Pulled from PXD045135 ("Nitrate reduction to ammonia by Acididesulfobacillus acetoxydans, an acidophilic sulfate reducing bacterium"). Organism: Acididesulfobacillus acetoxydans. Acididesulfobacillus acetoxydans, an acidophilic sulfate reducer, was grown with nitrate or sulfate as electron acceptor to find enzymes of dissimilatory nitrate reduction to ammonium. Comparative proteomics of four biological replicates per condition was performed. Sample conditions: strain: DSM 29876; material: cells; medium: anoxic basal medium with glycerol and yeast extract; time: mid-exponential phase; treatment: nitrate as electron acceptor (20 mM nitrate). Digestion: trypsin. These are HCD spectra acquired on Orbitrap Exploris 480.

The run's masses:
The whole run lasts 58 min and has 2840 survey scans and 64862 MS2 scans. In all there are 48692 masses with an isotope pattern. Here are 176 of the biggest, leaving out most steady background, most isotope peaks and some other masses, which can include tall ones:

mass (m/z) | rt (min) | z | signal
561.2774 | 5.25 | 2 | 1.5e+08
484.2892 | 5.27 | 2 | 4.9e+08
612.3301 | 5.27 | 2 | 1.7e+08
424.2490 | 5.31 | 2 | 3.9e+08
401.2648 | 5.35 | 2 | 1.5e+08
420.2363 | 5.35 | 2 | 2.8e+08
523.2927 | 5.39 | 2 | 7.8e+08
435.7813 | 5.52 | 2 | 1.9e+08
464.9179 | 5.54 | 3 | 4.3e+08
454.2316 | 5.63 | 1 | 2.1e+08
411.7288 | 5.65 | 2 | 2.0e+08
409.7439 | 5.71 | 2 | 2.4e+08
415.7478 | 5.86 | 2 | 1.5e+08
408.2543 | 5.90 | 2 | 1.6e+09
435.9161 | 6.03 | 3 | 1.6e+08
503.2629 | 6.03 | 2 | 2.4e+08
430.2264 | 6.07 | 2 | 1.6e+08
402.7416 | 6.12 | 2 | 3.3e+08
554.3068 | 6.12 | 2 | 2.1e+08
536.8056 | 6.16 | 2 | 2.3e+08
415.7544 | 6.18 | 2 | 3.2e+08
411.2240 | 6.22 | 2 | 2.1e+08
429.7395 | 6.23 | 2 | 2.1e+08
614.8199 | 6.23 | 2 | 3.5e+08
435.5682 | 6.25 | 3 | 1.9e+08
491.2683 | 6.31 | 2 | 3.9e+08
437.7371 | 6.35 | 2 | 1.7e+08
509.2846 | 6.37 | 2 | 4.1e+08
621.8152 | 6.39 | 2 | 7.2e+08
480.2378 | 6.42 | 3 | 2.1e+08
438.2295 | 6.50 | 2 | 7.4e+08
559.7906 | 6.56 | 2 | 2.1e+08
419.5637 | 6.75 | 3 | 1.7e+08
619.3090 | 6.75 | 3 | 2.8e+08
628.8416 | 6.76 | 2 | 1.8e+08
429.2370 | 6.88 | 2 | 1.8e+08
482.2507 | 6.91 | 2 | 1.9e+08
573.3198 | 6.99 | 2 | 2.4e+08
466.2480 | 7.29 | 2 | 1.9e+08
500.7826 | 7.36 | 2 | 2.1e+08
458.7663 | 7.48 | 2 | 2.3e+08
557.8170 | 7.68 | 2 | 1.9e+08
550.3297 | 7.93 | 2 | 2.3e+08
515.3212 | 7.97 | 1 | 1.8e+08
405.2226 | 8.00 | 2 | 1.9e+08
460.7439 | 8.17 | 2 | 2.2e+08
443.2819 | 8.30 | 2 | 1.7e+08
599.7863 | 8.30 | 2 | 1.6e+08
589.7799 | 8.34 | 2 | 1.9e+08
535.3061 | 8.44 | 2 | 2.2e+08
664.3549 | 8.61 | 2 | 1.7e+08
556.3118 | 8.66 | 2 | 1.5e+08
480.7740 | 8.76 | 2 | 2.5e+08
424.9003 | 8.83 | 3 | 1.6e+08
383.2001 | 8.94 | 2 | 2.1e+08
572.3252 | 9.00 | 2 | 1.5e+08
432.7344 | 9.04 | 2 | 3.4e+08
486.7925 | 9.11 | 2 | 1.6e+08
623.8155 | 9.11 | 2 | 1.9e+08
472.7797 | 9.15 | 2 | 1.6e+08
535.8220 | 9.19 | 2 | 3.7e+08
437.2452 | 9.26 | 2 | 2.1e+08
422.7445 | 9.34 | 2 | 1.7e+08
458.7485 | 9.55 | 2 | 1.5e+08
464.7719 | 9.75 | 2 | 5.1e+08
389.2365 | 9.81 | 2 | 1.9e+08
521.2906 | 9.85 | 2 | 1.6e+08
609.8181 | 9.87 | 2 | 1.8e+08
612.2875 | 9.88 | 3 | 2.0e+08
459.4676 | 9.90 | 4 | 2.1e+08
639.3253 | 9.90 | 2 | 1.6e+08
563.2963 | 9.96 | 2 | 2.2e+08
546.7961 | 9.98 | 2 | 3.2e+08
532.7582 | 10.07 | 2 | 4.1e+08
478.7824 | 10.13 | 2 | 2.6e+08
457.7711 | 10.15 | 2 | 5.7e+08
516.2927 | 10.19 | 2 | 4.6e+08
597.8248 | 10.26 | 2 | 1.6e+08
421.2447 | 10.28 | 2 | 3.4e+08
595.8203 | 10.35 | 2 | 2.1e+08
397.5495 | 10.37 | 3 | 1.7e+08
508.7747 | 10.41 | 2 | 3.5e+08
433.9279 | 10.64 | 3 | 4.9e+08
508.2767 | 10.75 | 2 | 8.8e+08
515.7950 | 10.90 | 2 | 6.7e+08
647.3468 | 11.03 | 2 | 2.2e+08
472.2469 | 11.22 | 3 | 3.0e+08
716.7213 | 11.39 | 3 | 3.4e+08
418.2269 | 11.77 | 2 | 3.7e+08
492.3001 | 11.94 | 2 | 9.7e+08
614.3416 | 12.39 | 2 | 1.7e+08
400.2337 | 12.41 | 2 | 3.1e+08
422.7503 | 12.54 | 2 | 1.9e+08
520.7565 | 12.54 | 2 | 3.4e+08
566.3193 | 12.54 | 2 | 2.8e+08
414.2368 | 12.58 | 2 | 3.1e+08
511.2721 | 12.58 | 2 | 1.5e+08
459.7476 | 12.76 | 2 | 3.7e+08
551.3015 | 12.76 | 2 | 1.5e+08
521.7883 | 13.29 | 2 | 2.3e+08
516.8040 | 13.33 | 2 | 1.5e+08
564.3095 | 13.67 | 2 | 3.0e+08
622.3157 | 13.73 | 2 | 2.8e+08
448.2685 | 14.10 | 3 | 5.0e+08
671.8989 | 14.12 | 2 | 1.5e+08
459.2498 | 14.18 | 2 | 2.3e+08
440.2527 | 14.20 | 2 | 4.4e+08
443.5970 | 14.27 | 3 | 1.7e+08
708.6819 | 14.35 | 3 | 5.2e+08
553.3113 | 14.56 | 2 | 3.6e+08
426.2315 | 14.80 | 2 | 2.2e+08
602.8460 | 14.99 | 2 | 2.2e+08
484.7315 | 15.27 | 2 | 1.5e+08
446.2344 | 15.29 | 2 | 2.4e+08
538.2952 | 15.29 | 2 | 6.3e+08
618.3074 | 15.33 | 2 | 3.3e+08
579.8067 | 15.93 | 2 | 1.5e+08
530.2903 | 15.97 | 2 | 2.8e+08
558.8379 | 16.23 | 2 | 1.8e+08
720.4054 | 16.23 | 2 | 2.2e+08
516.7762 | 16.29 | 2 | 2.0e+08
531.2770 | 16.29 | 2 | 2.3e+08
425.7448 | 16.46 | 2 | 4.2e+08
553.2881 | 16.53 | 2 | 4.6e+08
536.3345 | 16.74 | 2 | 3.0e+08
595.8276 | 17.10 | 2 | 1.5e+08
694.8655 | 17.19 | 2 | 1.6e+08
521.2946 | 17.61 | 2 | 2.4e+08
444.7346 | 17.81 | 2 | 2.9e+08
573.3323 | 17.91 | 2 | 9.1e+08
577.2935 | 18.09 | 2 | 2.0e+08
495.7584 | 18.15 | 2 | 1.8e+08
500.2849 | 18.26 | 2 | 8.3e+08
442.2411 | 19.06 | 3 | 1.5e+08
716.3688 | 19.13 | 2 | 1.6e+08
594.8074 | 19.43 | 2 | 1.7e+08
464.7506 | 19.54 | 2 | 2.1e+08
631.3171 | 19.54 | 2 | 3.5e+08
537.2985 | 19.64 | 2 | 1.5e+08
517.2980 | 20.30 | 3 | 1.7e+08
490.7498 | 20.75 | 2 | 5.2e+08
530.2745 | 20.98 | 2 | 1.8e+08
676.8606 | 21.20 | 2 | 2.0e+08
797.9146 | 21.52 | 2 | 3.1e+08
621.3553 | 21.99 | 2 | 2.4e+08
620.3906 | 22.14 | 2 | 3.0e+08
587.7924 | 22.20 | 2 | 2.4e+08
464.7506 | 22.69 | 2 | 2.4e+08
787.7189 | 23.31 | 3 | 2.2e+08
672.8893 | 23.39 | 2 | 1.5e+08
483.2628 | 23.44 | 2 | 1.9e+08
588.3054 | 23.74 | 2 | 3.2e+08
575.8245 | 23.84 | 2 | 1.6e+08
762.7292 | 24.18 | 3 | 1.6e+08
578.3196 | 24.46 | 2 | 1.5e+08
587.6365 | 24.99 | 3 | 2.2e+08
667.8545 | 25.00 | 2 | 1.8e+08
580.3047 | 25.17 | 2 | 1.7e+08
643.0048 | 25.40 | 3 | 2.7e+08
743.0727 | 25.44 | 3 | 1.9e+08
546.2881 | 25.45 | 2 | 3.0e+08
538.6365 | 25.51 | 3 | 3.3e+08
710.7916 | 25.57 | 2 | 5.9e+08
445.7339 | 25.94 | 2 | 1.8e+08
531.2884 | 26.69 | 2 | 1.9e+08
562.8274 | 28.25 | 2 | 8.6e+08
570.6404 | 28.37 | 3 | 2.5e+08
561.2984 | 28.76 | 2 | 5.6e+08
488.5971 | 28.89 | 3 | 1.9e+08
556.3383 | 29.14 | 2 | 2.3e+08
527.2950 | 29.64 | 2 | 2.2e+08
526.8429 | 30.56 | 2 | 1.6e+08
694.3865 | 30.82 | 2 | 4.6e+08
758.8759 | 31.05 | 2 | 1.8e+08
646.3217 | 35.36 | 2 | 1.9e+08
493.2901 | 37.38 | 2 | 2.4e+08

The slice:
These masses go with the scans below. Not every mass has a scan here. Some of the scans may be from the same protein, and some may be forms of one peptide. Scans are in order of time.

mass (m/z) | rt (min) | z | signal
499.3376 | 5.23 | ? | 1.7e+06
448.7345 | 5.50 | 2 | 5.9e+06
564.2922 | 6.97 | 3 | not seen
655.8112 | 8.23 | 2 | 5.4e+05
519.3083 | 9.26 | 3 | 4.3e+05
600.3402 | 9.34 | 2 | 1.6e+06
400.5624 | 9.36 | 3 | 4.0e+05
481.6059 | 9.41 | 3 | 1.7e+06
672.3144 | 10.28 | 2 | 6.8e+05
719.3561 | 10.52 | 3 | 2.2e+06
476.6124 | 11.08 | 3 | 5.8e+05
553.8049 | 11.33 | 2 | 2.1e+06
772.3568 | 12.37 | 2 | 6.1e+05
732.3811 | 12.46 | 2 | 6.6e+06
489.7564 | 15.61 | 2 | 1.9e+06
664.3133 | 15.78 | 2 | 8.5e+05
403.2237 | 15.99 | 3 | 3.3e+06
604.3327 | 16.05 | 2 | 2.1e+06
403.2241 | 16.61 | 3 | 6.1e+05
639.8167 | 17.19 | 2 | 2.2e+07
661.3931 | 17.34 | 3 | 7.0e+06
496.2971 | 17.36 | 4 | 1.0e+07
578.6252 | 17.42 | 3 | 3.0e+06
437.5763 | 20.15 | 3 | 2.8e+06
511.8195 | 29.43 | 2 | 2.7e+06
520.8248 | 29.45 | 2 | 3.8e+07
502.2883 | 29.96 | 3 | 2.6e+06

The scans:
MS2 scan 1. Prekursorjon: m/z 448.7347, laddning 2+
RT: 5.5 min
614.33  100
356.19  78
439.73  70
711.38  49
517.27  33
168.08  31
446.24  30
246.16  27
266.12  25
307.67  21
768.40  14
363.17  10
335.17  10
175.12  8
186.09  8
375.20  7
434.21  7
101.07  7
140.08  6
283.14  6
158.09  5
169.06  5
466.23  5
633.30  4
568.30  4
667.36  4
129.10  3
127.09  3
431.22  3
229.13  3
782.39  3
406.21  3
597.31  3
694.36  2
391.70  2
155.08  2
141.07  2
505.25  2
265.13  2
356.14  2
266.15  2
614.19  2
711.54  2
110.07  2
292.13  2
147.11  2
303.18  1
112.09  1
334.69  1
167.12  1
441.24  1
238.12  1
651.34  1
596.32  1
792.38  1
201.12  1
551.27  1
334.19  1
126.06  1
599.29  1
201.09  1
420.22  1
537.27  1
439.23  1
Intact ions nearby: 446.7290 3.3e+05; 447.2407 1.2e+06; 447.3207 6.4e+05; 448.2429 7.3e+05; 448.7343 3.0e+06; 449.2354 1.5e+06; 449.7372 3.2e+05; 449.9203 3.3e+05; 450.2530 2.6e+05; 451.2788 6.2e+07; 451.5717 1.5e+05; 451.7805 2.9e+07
Interpretation: QGPPAAEAR (prob. 99%)
Protein: Exo-alpha-sialidase (DEACI_2063, A0A8S0Y4R9)
What each peak is: 101.07 is a1; 112.09 is immonium R-NH3; 127.09 is int. GP-CO; 155.08 is int. GP; 158.09 is a2; 168.08 is b2-H2O; 169.06 is b2-NH3; 175.12 is y1; 186.09 is b2; 246.16 is y2; 265.13 is b3-H2O; 266.12 is b3-NH3; 266.15 is int. PPA; 283.14 is b3; 307.67 is y6++; 356.19 is y7++; 363.17 is b4-NH3; 375.20 is y3; 434.21 is b5-NH3; 439.73 is prec-H2O++; 446.24 is y4; 505.25 is b6-NH3; 517.27 is y5; 537.27 is int. PPAAEA; 596.32 is y6-H2O; 614.33 is y6; 633.30 is b7-H2O; 694.36 is y7-NH3; 711.38 is y7; 768.40 is y8

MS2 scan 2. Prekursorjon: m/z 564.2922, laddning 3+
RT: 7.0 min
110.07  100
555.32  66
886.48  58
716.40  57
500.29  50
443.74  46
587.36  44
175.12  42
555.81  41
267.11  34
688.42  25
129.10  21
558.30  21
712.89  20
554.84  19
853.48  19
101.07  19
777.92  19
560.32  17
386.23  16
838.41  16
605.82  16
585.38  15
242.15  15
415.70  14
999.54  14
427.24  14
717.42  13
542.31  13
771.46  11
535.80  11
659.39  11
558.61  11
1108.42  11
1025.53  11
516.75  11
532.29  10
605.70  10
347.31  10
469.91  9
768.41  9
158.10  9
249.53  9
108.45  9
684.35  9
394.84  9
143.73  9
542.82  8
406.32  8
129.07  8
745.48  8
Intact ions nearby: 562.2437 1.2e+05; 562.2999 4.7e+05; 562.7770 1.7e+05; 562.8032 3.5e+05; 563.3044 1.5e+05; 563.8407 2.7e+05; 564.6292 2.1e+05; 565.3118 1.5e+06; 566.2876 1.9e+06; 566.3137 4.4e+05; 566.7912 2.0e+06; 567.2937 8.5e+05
Interpretation: HEITQGTAHGVTQGVR (prob. 90%)
Protein: Exo-alpha-sialidase (DEACI_2063, A0A8S0Y4R9)
What each peak is: 101.07 is immonium Q; 110.07 is immonium H; 158.10 is y1-NH3; 175.12 is y1; 267.11 is b2; 427.24 is y8++; 516.75 is b10++; 542.31 is y5-H2O; 558.30 is prec-H2O+++; 558.61 is prec-NH3+++; 560.32 is y5; 605.82 is y12++; 659.39 is y6; 712.89 is y14++; 768.41 is y15-H2O++; 838.41 is b8; 853.48 is y8

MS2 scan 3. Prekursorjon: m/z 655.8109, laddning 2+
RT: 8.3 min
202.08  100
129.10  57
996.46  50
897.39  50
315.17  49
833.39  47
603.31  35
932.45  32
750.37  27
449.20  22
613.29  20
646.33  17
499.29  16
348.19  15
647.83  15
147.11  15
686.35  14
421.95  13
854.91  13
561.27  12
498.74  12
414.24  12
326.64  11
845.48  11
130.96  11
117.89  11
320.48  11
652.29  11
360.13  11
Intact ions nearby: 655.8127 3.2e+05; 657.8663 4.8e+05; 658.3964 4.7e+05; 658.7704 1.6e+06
Interpretation: SNIVM(ox)M(ox)GPTGSGK (prob. 99%)
Protein: ATP-dependent Clp protease ATP-binding subunit ClpX (clpX, A0A8S0WKL2)
What each peak is: 129.10 is y1-H2O; 147.11 is y1; 202.08 is b2; 315.17 is b3; 348.19 is y4; 414.24 is b4; 449.20 is y9++; 498.74 is y10++; 561.27 is b5; 603.31 is y7; 833.39 is y9-CH4SO; 897.39 is y9; 932.45 is y10-CH4SO; 996.46 is y10

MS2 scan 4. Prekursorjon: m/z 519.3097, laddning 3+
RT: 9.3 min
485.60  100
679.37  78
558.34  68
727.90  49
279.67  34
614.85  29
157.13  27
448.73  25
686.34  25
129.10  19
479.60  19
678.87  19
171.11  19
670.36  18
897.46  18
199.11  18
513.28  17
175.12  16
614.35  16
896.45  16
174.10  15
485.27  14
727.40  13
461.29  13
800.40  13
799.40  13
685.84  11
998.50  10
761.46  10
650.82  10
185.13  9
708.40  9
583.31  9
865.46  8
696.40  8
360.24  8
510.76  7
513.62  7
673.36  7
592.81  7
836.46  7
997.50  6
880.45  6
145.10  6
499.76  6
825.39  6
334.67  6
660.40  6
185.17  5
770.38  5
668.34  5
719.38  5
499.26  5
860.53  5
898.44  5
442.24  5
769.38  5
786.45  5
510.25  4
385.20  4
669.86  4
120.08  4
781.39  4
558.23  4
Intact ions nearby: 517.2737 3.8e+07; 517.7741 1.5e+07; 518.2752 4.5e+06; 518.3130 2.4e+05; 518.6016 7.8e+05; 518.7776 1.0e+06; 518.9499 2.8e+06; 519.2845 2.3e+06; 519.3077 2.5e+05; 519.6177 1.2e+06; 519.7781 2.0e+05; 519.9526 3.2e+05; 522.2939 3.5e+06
Interpretation: KEDPLLVTADKAKK (prob. 90%)
Protein: ATP-dependent Clp protease ATP-binding subunit ClpX (clpX, A0A8S0WKL2)
What each peak is: 129.10 is y1-H2O; 513.62 is prec-NH3+++; 583.31 is b5; 660.40 is y6; 679.37 is b6-NH3; 696.40 is b6; 761.46 is y7; 860.53 is y8
Apparently also in the isolation window: TPEGRVEIDPTGKR/3 at m/z 518.95, with 175.12 is y1; 199.11 is b2; 360.24 is y3; 461.29 is y4; 558.34 is y5; 769.38 is b7; 786.45 is y7; 997.50 is b9

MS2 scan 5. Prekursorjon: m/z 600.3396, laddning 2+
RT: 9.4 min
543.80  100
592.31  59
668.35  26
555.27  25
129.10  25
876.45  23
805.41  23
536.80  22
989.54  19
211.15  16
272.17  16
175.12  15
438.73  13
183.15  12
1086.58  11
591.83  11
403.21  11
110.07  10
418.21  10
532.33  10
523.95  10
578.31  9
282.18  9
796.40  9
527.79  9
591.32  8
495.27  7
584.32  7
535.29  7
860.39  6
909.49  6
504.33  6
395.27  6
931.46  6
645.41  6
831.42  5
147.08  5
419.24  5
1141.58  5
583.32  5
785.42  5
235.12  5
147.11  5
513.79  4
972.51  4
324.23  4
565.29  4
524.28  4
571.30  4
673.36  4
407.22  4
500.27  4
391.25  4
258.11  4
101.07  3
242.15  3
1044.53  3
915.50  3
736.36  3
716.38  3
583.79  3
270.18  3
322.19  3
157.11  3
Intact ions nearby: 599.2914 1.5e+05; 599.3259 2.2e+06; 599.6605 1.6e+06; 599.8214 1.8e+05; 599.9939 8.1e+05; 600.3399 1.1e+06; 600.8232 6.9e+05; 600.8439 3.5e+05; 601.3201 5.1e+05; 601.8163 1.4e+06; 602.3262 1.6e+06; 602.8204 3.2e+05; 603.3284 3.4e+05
Interpretation: IPLAHLHGGER (prob. 99%)
Protein: Exo-alpha-sialidase (DEACI_2063, A0A8S0Y4R9)
What each peak is: 110.07 is immonium H; 157.11 is y1-H2O; 175.12 is y1; 183.15 is a2; 211.15 is b2; 282.18 is int. PLA; 322.19 is int. LAH; 324.23 is b3; 395.27 is b4; 403.21 is y7++; 418.21 is y4; 419.24 is int. PLAH; 438.73 is y8++; 495.27 is y9++; 504.33 is a5; 532.33 is b5; 535.29 is y10-NH3++; 543.80 is y10++; 555.27 is y5; 591.83 is prec-NH3++; 645.41 is b6; 668.35 is y6; 805.41 is y7; 876.45 is y8; 972.51 is y9-NH3; 989.54 is y9; 1086.58 is y10

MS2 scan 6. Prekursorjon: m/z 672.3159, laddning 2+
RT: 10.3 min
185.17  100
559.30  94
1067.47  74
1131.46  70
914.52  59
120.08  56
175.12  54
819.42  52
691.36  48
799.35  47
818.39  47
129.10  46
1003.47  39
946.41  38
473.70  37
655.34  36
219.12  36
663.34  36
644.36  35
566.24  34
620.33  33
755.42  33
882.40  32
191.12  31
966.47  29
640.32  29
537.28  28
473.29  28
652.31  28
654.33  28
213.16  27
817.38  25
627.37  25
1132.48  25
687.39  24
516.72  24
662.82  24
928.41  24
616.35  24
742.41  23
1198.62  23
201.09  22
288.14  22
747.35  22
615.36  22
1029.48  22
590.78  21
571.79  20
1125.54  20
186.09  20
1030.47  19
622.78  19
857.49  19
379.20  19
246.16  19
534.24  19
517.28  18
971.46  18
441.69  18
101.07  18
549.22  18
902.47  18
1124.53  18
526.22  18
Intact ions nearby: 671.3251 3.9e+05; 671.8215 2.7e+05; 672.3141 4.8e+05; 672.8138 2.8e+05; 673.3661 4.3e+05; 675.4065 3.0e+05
Interpretation: VIGQM(ox)M(ox)DGYAAR (prob. 99%)
Protein: Exo-alpha-sialidase (DEACI_2063, A0A8S0Y4R9)
What each peak is: 101.07 is immonium Q; 175.12 is y1; 185.17 is a2; 213.16 is b2; 246.16 is y2; 473.70 is y8++; 534.24 is y10-CH4SO++; 537.28 is y5; 566.24 is y10++; 590.78 is y11-CH4SO++; 622.78 is y11++; 652.31 is y6; 799.35 is y7; 1067.47 is y10-CH4SO; 1131.46 is y10
Apparently also in the isolation window: ETAQGGLAATPTAR/2 at m/z 672.35, with 616.35 is y6; 687.39 is y7; 857.49 is y9; 914.52 is y10

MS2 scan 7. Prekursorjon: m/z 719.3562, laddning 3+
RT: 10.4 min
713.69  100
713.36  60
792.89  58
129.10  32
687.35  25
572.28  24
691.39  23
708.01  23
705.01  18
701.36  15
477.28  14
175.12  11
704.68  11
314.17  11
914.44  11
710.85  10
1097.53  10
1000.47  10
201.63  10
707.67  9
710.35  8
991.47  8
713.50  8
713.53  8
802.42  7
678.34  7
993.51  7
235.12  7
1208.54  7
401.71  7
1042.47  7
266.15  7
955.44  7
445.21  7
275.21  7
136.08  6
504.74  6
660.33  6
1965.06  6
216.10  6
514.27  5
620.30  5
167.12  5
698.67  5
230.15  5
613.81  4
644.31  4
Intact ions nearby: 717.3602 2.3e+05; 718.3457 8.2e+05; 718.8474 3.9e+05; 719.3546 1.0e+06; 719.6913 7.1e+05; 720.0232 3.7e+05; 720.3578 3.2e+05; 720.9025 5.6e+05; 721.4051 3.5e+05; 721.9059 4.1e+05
Interpretation: QTARDPAQGTAQEAAEEARR (prob. 90%)
Protein: Exo-alpha-sialidase (DEACI_2063, A0A8S0Y4R9)
What each peak is: 175.12 is y1; 201.63 is y3++; 266.15 is y4++; 401.71 is y7++; 504.74 is b10-H2O++; 514.27 is y4-NH3; 572.28 is b5; 660.33 is y5; 713.36 is prec-H2O+++; 713.69 is prec-NH3+++; 792.89 is y15++; 802.42 is y7; 914.44 is y8-NH3; 955.44 is y18-NH3++; 991.47 is b19++; 1097.53 is b11

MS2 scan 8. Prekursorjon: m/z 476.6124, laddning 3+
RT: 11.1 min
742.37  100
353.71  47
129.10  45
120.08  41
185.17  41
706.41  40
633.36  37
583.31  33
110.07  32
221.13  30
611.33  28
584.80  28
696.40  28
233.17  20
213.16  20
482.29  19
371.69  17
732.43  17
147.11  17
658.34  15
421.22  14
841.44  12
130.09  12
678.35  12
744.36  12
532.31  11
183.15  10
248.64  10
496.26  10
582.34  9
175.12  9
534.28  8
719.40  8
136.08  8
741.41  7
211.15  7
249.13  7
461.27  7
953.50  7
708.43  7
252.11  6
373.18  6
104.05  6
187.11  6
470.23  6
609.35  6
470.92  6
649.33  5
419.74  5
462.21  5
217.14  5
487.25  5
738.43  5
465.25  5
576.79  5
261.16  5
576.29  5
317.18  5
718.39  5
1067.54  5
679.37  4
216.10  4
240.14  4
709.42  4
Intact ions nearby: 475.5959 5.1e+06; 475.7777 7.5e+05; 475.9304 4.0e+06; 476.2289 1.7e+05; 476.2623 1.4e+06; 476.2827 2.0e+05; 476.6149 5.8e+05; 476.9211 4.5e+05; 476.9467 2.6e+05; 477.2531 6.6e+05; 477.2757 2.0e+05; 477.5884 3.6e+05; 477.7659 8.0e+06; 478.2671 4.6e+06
Compared with scan 4, this peptide measures about 128.09 Da lighter. The peaks in common include that scan's b5 and b6. Shifted by that mass: scan 4's y6 to 532.31 (y5 here), y7 to 633.36 (y6 here), y8 to 732.43 (y7 here).
Interpretation: KEDPLLVTADKAK (prob. 99%)
Protein: ATP-dependent Clp protease ATP-binding subunit ClpX (clpX, A0A8S0WKL2)
What each peak is: 129.10 is y1-H2O; 130.09 is y1-NH3; 147.11 is y1; 240.14 is b2-H2O; 317.18 is y6++; 373.18 is b3; 461.27 is y4; 470.23 is b4; 532.31 is y5; 583.31 is b5; 633.36 is y6; 679.37 is b6-NH3; 696.40 is b6; 732.43 is y7

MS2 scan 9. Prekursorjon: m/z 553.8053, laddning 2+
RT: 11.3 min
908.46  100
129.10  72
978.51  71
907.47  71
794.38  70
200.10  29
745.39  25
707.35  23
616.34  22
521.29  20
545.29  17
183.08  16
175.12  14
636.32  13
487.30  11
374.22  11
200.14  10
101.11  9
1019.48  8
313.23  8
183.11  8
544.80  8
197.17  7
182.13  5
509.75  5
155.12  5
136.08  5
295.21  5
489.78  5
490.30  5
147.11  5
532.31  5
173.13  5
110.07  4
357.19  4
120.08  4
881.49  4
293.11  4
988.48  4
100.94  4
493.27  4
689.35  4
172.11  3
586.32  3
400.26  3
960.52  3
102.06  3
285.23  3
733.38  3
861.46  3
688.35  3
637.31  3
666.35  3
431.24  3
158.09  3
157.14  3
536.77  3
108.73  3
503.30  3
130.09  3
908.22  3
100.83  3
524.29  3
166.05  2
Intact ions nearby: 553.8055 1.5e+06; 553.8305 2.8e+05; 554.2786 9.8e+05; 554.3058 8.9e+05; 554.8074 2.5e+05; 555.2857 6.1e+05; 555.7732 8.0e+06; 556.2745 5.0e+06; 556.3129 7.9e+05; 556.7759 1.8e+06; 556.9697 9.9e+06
Interpretation: KALSADFQAR (prob. 99%)
Protein: Exo-alpha-sialidase (DEACI_2063, A0A8S0Y4R9)
What each peak is: 101.11 is a1; 120.08 is immonium F; 158.09 is y1-NH3; 172.11 is int. QA-CO; 175.12 is y1; 182.13 is b2-H2O; 183.11 is b2-NH3; 200.10 is int. QA; 200.14 is b2; 285.23 is a3; 295.21 is b3-H2O; 313.23 is b3; 357.19 is y3-NH3; 374.22 is y3; 400.26 is b4; 521.29 is y4; 544.80 is prec-H2O++; 545.29 is prec-NH3++; 586.32 is b6; 636.32 is y5; 707.35 is y6; 794.38 is y7; 861.46 is b8; 907.47 is y8; 978.51 is y9

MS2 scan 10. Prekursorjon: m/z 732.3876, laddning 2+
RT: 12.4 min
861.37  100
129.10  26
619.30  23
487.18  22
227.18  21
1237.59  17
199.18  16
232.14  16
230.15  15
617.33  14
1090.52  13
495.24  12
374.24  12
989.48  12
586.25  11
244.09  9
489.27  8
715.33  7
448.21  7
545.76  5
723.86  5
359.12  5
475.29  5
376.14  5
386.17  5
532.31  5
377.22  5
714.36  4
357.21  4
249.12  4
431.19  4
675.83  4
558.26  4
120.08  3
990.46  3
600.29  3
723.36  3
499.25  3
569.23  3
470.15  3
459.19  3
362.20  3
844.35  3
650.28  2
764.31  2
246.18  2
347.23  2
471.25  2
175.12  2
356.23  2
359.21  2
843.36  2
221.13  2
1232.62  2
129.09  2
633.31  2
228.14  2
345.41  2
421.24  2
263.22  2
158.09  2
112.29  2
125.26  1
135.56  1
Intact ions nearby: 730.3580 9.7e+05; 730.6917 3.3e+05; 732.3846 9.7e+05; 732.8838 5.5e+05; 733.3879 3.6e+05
Interpretation: IIFTKPNSDTDGR (prob. 90%)
Protein: Exo-alpha-sialidase (DEACI_2063, A0A8S0Y4R9)
What each peak is: 120.08 is immonium F; 158.09 is y1-NH3; 175.12 is y1; 199.18 is a2; 221.13 is int. FT-CO; 227.18 is b2; 230.15 is int. TK; 232.14 is y2; 249.12 is int. FT; 359.21 is int. FTK-H2O; 374.24 is b3; 377.22 is int. FTK; 431.19 is y8++; 448.21 is y4; 475.29 is b4; 495.24 is y9++; 545.76 is y10++; 619.30 is y11++; 650.28 is y6; 675.83 is y12++; 723.86 is prec-NH3++; 843.36 is y8-H2O; 844.35 is y8-NH3; 861.37 is y8; 989.48 is y9; 1090.52 is y10; 1232.62 is b11; 1237.59 is y11

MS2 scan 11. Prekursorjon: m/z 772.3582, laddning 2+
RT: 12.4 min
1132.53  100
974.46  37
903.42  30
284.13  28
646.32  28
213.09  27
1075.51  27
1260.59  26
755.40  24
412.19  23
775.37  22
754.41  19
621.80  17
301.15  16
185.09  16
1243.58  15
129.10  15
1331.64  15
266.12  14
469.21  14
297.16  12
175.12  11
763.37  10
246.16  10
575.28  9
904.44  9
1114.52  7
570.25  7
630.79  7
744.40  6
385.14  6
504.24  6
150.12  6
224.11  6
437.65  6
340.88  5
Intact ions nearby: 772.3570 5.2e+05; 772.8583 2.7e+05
Interpretation: DPAQGTAQEAAEEAR (prob. 99%)
Protein: Exo-alpha-sialidase (DEACI_2063, A0A8S0Y4R9)
What each peak is: 175.12 is y1; 185.09 is a2; 213.09 is b2; 246.16 is y2; 266.12 is b3-H2O; 284.13 is b3; 301.15 is int. TAQ; 412.19 is b4; 469.21 is b5; 504.24 is y4; 570.25 is b6; 575.28 is y5; 621.80 is y12-H2O++; 630.79 is y12++; 646.32 is y6; 775.37 is y7; 903.42 is y8; 974.46 is y9; 1075.51 is y10; 1114.52 is y11-H2O; 1132.53 is y11; 1243.58 is y12-NH3; 1260.59 is y12; 1331.64 is y13

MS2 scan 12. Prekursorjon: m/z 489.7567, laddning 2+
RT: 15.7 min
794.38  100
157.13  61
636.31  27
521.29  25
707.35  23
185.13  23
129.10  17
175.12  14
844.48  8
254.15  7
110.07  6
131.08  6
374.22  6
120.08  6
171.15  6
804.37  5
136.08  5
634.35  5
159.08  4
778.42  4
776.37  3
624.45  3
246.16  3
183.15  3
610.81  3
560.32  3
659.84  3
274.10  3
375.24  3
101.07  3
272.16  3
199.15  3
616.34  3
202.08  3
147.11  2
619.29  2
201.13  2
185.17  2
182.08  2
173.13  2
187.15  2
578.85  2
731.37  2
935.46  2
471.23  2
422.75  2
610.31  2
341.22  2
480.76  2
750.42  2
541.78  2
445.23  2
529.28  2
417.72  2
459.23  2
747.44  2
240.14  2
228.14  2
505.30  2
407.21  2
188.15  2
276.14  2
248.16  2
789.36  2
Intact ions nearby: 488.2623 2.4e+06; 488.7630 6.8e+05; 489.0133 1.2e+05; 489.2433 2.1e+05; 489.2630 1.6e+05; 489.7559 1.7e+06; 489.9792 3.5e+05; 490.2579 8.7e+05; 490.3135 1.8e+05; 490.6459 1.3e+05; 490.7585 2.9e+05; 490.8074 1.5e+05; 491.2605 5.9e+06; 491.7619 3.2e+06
Against scan 9, this peptide measures about 128.10 Da lighter. Shared peaks include scan 9's y1, y3, y4, y5, y6 and y7. Moved by the same mass: that scan's b3 to 185.13 (b2 here), b4 to 272.16 (b3 here).
Interpretation: ALSADFQAR (prob. 99%)
Protein: Exo-alpha-sialidase (DEACI_2063, A0A8S0Y4R9)
What each peak is: 101.07 is immonium Q; 120.08 is immonium F; 131.08 is int. SA-CO; 157.13 is a2; 159.08 is int. SA; 173.13 is int. LS-CO; 175.12 is y1; 185.13 is b2; 201.13 is int. LS; 246.16 is y2; 254.15 is b3-H2O; 272.16 is b3; 274.10 is int. SAD; 276.14 is int. FQ; 374.22 is y3; 445.23 is y8-H2O++; 521.29 is y4; 636.31 is y5; 707.35 is y6; 776.37 is y7-H2O; 794.38 is y7

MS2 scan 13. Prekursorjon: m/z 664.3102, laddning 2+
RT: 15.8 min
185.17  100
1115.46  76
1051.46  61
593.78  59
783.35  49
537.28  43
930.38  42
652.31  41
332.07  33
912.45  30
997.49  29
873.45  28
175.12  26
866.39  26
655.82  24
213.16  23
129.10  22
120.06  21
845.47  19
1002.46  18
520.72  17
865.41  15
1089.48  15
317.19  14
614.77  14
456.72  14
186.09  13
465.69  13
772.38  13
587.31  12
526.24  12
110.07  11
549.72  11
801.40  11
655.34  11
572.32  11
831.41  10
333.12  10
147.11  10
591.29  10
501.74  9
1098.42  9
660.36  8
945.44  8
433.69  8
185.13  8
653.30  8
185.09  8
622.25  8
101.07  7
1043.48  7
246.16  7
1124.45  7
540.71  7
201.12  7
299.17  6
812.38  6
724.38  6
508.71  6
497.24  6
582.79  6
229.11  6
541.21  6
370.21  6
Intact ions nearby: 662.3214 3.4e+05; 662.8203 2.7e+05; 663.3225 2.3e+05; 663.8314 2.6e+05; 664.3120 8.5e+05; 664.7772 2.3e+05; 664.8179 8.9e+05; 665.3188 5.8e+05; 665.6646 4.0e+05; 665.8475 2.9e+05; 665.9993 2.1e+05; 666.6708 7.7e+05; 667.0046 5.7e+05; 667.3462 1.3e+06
Compared with scan 6, the neutral mass is about 16.01 Da lighter. Shared peaks include that scan's b2, y1, y2, y5 and y6. Moved by the same mass, divided by the ion's charge: scan 6's y7 to 783.35, y8++ to 465.69, y10 to 1115.46, y11++ to 614.77.
Interpretation: VIGQM(ox)MDGYAAR (prob. 90%)
Protein: Exo-alpha-sialidase (DEACI_2063, A0A8S0Y4R9)
What each peak is: 101.07 is immonium Q; 175.12 is y1; 185.17 is a2; 186.09 is int. GQ; 213.16 is b2; 246.16 is y2; 299.17 is int. IGQ; 317.19 is y3; 333.12 is int. GQM(ox); 433.69 is y8-CH4SO++; 465.69 is y8++; 520.72 is y9-H2O++; 537.28 is y5; 549.72 is y10-NH3++; 614.77 is y11++; 652.31 is y6; 783.35 is y7; 866.39 is y8-CH4SO; 930.38 is y8; 1051.46 is y10-CH4SO; 1115.46 is y10

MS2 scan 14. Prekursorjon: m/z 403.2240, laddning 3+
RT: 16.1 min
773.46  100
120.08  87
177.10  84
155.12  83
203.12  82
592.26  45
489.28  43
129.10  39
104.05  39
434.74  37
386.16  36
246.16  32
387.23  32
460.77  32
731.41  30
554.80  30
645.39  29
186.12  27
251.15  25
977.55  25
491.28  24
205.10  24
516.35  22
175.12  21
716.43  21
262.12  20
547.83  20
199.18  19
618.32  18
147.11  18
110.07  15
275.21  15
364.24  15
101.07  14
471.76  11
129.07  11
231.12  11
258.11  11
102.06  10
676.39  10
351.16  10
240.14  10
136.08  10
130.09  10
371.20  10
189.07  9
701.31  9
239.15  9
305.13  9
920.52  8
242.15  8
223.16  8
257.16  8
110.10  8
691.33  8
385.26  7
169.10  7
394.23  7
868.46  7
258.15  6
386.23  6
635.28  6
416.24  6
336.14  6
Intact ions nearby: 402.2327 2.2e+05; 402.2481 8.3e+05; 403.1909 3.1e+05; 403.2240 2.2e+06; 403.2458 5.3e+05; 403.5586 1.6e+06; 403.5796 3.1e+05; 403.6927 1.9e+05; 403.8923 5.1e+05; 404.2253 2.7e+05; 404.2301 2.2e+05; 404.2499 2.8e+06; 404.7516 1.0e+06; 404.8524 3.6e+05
Interpretation: VMGFGAEIQKK (prob. 99%)
Protein: ATP-dependent Clp protease ATP-binding subunit ClpX (clpX, A0A8S0WKL2)
What each peak is: 101.07 is immonium Q; 102.06 is immonium E; 104.05 is immonium M; 120.08 is immonium F; 129.07 is int. GA; 129.10 is y1-H2O; 130.09 is y1-NH3; 147.11 is y1; 177.10 is int. GF-CO; 189.07 is int. MG; 203.12 is a2; 205.10 is int. GF; 231.12 is b2; 242.15 is int. IQ; 257.16 is int. QK; 258.11 is int. GAE; 262.12 is int. GFG; 275.21 is y2; 336.14 is int. MGF; 371.20 is int. EIQ; 387.23 is y7++; 460.77 is y8++; 489.28 is y9++; 516.35 is y4; 554.80 is y10++; 716.43 is y6; 773.46 is y7; 920.52 is y8; 977.55 is y9

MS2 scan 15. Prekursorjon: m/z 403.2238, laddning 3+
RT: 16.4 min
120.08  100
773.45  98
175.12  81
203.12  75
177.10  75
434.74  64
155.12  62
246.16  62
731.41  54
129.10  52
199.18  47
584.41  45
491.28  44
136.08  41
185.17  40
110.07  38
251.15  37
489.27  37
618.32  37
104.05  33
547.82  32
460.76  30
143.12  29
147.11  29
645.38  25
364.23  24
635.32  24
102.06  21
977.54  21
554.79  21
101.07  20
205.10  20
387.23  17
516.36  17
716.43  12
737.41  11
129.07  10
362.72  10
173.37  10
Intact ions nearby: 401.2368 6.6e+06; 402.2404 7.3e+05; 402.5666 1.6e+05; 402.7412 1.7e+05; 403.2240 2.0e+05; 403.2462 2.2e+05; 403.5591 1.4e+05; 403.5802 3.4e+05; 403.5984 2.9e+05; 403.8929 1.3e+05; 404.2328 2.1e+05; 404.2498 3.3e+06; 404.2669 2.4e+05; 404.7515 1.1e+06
Same precursor as scan 14 and at about the same time. The peaks in common include that scan's y4, y6, y7, y7++, y8++, y9, y9++ and y10++.
Interpretation: VMGFGAEIQKK (prob. 99%)
Protein: ATP-dependent Clp protease ATP-binding subunit ClpX (clpX, A0A8S0WKL2)
What each peak is: 101.07 is immonium Q; 102.06 is immonium E; 104.05 is immonium M; 120.08 is immonium F; 129.10 is y1-H2O; 147.11 is y1; 203.12 is a2; 387.23 is y7++; 460.76 is y8++; 489.27 is y9++; 516.36 is y4; 554.79 is y10++; 716.43 is y6; 773.45 is y7; 977.54 is y9

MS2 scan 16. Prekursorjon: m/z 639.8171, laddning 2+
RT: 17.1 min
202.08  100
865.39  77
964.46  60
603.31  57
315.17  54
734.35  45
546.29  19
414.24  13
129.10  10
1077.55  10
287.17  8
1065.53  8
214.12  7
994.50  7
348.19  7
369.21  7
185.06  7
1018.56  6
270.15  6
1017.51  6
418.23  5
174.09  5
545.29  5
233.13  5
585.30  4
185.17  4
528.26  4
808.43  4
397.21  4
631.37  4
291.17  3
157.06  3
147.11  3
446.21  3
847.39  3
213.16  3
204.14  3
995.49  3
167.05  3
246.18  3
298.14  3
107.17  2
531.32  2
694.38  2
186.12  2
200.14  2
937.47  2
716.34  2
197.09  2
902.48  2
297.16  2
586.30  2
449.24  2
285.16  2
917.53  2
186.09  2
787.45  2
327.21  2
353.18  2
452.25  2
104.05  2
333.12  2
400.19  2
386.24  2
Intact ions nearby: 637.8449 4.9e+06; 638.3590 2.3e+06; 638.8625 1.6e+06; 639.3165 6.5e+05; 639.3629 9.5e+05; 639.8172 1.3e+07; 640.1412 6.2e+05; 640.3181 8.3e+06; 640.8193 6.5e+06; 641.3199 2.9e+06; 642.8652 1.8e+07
Compared with scan 3, this peptide measures about 31.99 Da lighter. The peaks in common include that scan's b2, b3, b4, y1, y4 and y7. Shifted by that mass: that scan's y9 to 865.39, y10 to 964.46.
Interpretation: SNIVMMGPTGSGK (prob. 99%)
Protein: ATP-dependent Clp protease ATP-binding subunit ClpX (clpX, A0A8S0WKL2)
What each peak is: 104.05 is immonium M; 129.10 is y1-H2O; 147.11 is y1; 174.09 is a2; 185.06 is b2-NH3; 185.17 is int. IV-CO; 186.12 is y2-H2O; 202.08 is b2; 204.14 is y2; 213.16 is int. IV; 287.17 is a3; 291.17 is y3; 297.16 is b3-H2O; 298.14 is b3-NH3; 315.17 is b3; 327.21 is int. NIV; 348.19 is y4; 386.24 is a4; 397.21 is b4-NH3; 400.19 is int. PTGSG; 414.24 is b4; 449.24 is y5; 546.29 is y6; 585.30 is y7-H2O; 603.31 is y7; 716.34 is y8-H2O; 734.35 is y8; 847.39 is y9-H2O; 865.39 is y9; 964.46 is y10; 1077.55 is y11

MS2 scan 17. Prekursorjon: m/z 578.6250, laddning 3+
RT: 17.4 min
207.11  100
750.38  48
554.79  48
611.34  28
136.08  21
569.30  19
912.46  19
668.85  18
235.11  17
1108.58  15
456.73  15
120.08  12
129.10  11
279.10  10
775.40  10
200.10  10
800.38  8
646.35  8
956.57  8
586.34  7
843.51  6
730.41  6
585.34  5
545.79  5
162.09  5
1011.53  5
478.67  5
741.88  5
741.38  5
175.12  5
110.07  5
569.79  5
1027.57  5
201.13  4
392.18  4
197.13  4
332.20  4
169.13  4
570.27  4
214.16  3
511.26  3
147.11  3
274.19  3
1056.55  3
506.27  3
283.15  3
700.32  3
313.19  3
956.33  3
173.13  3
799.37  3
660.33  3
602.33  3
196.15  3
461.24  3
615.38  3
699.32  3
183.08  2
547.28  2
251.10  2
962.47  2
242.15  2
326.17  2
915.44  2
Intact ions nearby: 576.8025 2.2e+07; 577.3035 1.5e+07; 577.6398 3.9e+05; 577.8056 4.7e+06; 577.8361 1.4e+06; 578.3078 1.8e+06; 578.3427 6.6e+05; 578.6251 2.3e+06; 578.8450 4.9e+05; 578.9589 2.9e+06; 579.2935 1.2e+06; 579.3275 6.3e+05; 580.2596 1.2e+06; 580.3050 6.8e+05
Interpretation: SFYDLPVHEGKEGQK (prob. 99%)
Protein: Exo-alpha-sialidase (DEACI_2063, A0A8S0Y4R9)
What each peak is: 110.07 is immonium H; 120.08 is immonium F; 129.10 is y1-H2O; 136.08 is immonium Y; 147.11 is y1; 169.13 is int. PV-CO; 197.13 is int. PV; 207.11 is a2; 235.11 is b2; 251.10 is int. YD-CO; 279.10 is int. YD; 326.17 is int. DLP; 332.20 is y3; 392.18 is int. YDL; 456.73 is y8++; 461.24 is y4; 506.27 is y9++; 545.79 is y10-H2O++; 554.79 is y10++; 602.33 is y11-H2O++; 611.34 is y11++; 646.35 is y6; 660.33 is y12-NH3++; 668.85 is y12++; 741.38 is y13-H2O++; 741.88 is y13-H2O++ isotope; 750.38 is y13++; 775.40 is y7; 912.46 is y8; 1011.53 is y9; 1108.58 is y10

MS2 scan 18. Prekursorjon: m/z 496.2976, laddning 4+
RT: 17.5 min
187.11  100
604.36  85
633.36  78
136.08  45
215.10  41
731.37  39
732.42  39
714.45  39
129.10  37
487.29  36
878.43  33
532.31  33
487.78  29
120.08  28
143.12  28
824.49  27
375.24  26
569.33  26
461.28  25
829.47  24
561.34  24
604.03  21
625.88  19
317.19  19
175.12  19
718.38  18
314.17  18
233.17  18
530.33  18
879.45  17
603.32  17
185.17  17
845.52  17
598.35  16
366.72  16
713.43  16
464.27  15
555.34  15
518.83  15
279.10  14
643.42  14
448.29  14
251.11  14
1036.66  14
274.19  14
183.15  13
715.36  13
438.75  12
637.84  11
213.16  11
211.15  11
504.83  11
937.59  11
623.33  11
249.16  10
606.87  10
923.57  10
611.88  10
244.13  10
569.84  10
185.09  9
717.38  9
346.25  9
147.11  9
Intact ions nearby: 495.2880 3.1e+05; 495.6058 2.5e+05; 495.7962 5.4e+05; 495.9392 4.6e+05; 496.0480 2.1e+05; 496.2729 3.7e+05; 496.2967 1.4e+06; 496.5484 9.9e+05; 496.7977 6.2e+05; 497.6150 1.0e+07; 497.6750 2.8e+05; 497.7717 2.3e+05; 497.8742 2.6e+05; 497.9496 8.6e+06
Relative to scan 8, the neutral mass is about 554.35 Da heavier. Shared peaks include that scan's y1, y4, y5, y6, y6++ and y7.
Interpretation: DVVLKKEDPLLVTADKAK (prob. 99%)
Protein: ATP-dependent Clp protease ATP-binding subunit ClpX (clpX, A0A8S0WKL2)
What each peak is: 129.10 is y1-H2O; 147.11 is y1; 187.11 is a2; 215.10 is b2; 314.17 is b3; 317.19 is y6++; 346.25 is y3; 366.72 is y7++; 461.28 is y4; 464.27 is b8++; 532.31 is y5; 569.33 is b10++; 625.88 is b11++; 633.36 is y6; 732.42 is y7; 845.52 is y8

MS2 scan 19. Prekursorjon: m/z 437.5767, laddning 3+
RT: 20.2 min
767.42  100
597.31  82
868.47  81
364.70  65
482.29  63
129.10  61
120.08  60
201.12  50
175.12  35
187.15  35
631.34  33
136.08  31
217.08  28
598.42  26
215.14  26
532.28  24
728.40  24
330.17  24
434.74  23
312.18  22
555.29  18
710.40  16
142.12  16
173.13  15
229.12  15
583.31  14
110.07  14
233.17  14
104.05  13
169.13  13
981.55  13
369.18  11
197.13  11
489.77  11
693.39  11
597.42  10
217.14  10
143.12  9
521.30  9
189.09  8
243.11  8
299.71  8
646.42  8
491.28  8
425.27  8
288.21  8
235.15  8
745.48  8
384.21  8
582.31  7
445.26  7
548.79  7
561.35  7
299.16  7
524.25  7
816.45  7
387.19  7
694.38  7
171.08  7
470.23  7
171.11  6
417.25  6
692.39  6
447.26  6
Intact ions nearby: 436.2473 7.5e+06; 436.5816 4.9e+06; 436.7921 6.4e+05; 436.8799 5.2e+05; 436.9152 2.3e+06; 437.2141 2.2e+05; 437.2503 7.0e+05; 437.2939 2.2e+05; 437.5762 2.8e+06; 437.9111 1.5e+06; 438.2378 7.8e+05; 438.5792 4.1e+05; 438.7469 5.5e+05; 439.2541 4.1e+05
Interpretation: ITDLTGIDGIHR (prob. 99%)
Protein: Acetolactate synthase small subunit (DEACI_2361, A0A8S0WP53)
What each peak is: 110.07 is immonium H; 143.12 is int. GI-CO; 171.11 is int. GI; 175.12 is y1; 187.15 is a2; 189.09 is int. TD-CO; 197.13 is b2-H2O; 201.12 is int. DL-CO; 215.14 is b2; 217.08 is int. TD; 229.12 is int. DL; 299.16 is y5++; 330.17 is b3; 384.21 is y7++; 387.19 is int. DLTG; 425.27 is y3; 434.74 is y8++; 482.29 is y4; 491.28 is y9++; 548.79 is y10++; 583.31 is b6-H2O; 597.31 is y5; 692.39 is y6-H2O; 710.40 is y6; 767.42 is y7; 868.47 is y8; 981.55 is y9
Apparently also in the isolation window: FPVDELR/2 at m/z 438.24, with 288.21 is y2; 417.25 is y3; 532.28 is y4; 631.34 is y5; 728.40 is y6

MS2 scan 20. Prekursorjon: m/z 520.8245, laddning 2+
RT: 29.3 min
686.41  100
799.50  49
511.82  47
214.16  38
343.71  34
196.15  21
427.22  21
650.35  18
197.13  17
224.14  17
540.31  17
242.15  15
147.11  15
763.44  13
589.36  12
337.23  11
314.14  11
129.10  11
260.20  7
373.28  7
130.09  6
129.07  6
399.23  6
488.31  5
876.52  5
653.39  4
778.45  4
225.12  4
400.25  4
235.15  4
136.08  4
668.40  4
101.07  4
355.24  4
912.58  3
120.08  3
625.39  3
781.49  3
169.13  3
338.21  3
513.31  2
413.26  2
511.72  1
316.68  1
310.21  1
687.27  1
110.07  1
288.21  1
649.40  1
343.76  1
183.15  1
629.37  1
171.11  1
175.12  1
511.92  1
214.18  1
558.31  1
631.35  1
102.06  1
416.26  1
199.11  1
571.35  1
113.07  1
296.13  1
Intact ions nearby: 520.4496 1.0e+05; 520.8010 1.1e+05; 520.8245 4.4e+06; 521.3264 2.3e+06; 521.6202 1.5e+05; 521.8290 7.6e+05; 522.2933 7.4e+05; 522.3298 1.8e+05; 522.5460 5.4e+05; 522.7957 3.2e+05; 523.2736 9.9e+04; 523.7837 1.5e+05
Interpretation: QILPTDLLK (prob. 99%)
Protein: ATP-dependent Clp protease ATP-binding subunit ClpX (clpX, A0A8S0WKL2)
What each peak is: 101.07 is a1; 129.10 is y1-H2O; 130.09 is y1-NH3; 147.11 is y1; 171.11 is int. PT-CO; 199.11 is int. PT; 214.16 is a2; 224.14 is b2-H2O; 225.12 is b2-NH3; 242.15 is b2; 260.20 is y2; 296.13 is int. PTD-H2O; 314.14 is int. PTD; 337.23 is b3-H2O; 343.71 is y6++; 355.24 is b3; 373.28 is y3; 400.25 is y7++; 427.22 is int. LPTD; 488.31 is y4; 511.82 is prec-H2O++; 540.31 is int. PTDLL; 571.35 is y5-H2O; 589.36 is y5; 650.35 is b6-H2O; 668.40 is y6-H2O; 686.41 is y6; 763.44 is b7-H2O; 781.49 is y7-H2O; 799.50 is y7; 876.52 is b8-H2O; 912.58 is y8

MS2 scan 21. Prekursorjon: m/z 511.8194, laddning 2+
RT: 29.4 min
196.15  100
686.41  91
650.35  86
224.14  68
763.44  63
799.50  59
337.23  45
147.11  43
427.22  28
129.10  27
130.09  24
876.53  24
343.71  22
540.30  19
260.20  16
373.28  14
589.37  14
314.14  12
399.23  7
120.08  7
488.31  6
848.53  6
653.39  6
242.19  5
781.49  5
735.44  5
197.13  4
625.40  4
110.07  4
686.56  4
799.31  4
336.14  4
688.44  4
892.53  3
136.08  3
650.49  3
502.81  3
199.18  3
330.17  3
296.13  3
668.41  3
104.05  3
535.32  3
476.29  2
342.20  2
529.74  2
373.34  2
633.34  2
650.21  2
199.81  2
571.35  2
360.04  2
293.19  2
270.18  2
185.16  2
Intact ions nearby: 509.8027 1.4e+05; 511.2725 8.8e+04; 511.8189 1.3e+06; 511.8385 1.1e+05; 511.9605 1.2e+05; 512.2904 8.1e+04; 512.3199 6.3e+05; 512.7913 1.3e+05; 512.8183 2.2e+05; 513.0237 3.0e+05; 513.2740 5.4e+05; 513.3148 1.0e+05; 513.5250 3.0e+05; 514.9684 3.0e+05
Interpretation: no confident match

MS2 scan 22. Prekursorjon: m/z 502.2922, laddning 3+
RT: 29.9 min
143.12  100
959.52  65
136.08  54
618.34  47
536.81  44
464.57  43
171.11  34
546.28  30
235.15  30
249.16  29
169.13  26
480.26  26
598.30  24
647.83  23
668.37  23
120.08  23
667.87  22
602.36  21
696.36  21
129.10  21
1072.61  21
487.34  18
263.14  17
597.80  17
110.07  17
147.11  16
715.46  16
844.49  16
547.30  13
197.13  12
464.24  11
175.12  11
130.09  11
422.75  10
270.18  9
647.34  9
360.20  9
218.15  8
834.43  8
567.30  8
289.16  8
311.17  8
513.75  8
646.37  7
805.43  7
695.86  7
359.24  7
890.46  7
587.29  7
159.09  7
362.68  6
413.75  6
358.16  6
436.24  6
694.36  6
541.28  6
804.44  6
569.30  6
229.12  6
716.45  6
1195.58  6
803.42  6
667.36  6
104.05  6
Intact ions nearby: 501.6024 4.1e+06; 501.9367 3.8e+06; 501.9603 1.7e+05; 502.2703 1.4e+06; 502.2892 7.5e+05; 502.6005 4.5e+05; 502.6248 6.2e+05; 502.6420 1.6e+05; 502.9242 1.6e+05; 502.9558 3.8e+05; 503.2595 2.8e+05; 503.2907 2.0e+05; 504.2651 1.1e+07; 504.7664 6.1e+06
Interpretation: GIVYIDEIDKIAR (prob. 90%)
Protein: ATP-dependent Clp protease ATP-binding subunit ClpX (clpX, A0A8S0WKL2)
What each peak is: 136.08 is immonium Y; 143.12 is a2; 171.11 is b2; 175.12 is y1; 229.12 is int. ID; 235.15 is int. VY-CO; 263.14 is int. VY; 270.18 is b3; 358.16 is int. IDE; 359.24 is y3; 413.75 is y7-H2O++; 422.75 is y7++; 480.26 is y8++; 487.34 is y4; 536.81 is y9++; 602.36 is y5; 618.34 is y10++; 667.87 is y11++; 668.37 is y11++ isotope; 844.49 is y7; 959.52 is y8; 1072.61 is y9

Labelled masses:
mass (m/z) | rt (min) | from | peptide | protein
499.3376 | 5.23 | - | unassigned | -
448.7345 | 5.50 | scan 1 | QGPPAAEAR | Exo-alpha-sialidase (A0A8S0Y4R9)
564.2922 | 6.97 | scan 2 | HEITQGTAHGVTQGVR | Exo-alpha-sialidase (A0A8S0Y4R9)
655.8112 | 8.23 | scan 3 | SNIVM(ox)M(ox)GPTGSGK | clpX
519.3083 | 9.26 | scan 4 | KEDPLLVTADKAKK | clpX
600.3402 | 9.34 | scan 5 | IPLAHLHGGER | Exo-alpha-sialidase (A0A8S0Y4R9)
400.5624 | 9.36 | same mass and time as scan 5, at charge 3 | IPLAHLHGGER | Exo-alpha-sialidase (A0A8S0Y4R9)
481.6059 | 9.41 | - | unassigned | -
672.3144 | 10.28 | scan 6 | VIGQM(ox)M(ox)DGYAAR | Exo-alpha-sialidase (A0A8S0Y4R9)
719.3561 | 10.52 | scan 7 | QTARDPAQGTAQEAAEEARR | Exo-alpha-sialidase (A0A8S0Y4R9)
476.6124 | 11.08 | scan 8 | KEDPLLVTADKAK | clpX
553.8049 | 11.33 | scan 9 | KALSADFQAR | Exo-alpha-sialidase (A0A8S0Y4R9)
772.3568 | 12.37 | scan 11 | DPAQGTAQEAAEEAR | Exo-alpha-sialidase (A0A8S0Y4R9)
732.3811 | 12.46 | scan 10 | IIFTKPNSDTDGR | Exo-alpha-sialidase (A0A8S0Y4R9)
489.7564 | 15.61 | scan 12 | ALSADFQAR | Exo-alpha-sialidase (A0A8S0Y4R9)
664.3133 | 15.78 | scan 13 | VIGQM(ox)MDGYAAR | Exo-alpha-sialidase (A0A8S0Y4R9)
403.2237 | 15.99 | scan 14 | VMGFGAEIQKK | clpX
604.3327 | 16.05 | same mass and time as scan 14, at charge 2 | VMGFGAEIQKK | clpX
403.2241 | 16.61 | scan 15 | VMGFGAEIQKK | clpX
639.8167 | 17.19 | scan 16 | SNIVMMGPTGSGK | clpX
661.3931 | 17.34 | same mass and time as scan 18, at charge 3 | DVVLKKEDPLLVTADKAK | clpX
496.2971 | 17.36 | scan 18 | DVVLKKEDPLLVTADKAK | clpX
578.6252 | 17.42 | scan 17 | SFYDLPVHEGKEGQK | Exo-alpha-sialidase (A0A8S0Y4R9)
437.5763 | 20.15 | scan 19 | ITDLTGIDGIHR | Acetolactate synthase small subunit (A0A8S0WP53)
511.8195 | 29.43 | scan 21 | unassigned | -
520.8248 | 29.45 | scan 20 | QILPTDLLK | clpX
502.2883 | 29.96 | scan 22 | GIVYIDEIDKIAR | clpX

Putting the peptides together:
- Scans 1, 2, 5, 6, 7, 9, 10, 11, 12, 13 and 17: 10 peptides of Exo-alpha-sialidase (DEACI_2063, A0A8S0Y4R9). These scans cover residues 123-133, 242-266, 342-351, 358-377, 389-404, 412-420 and 447-461 of its 463 residues.
- Scans 3, 4, 8, 14, 15, 16, 18, 20 and 22: 7 peptides of ATP-dependent Clp protease ATP-binding subunit ClpX (clpX, A0A8S0WKL2). These scans cover residues 110-122, 176-188, 263-273, 284-292 and 396-414 of its 421 residues.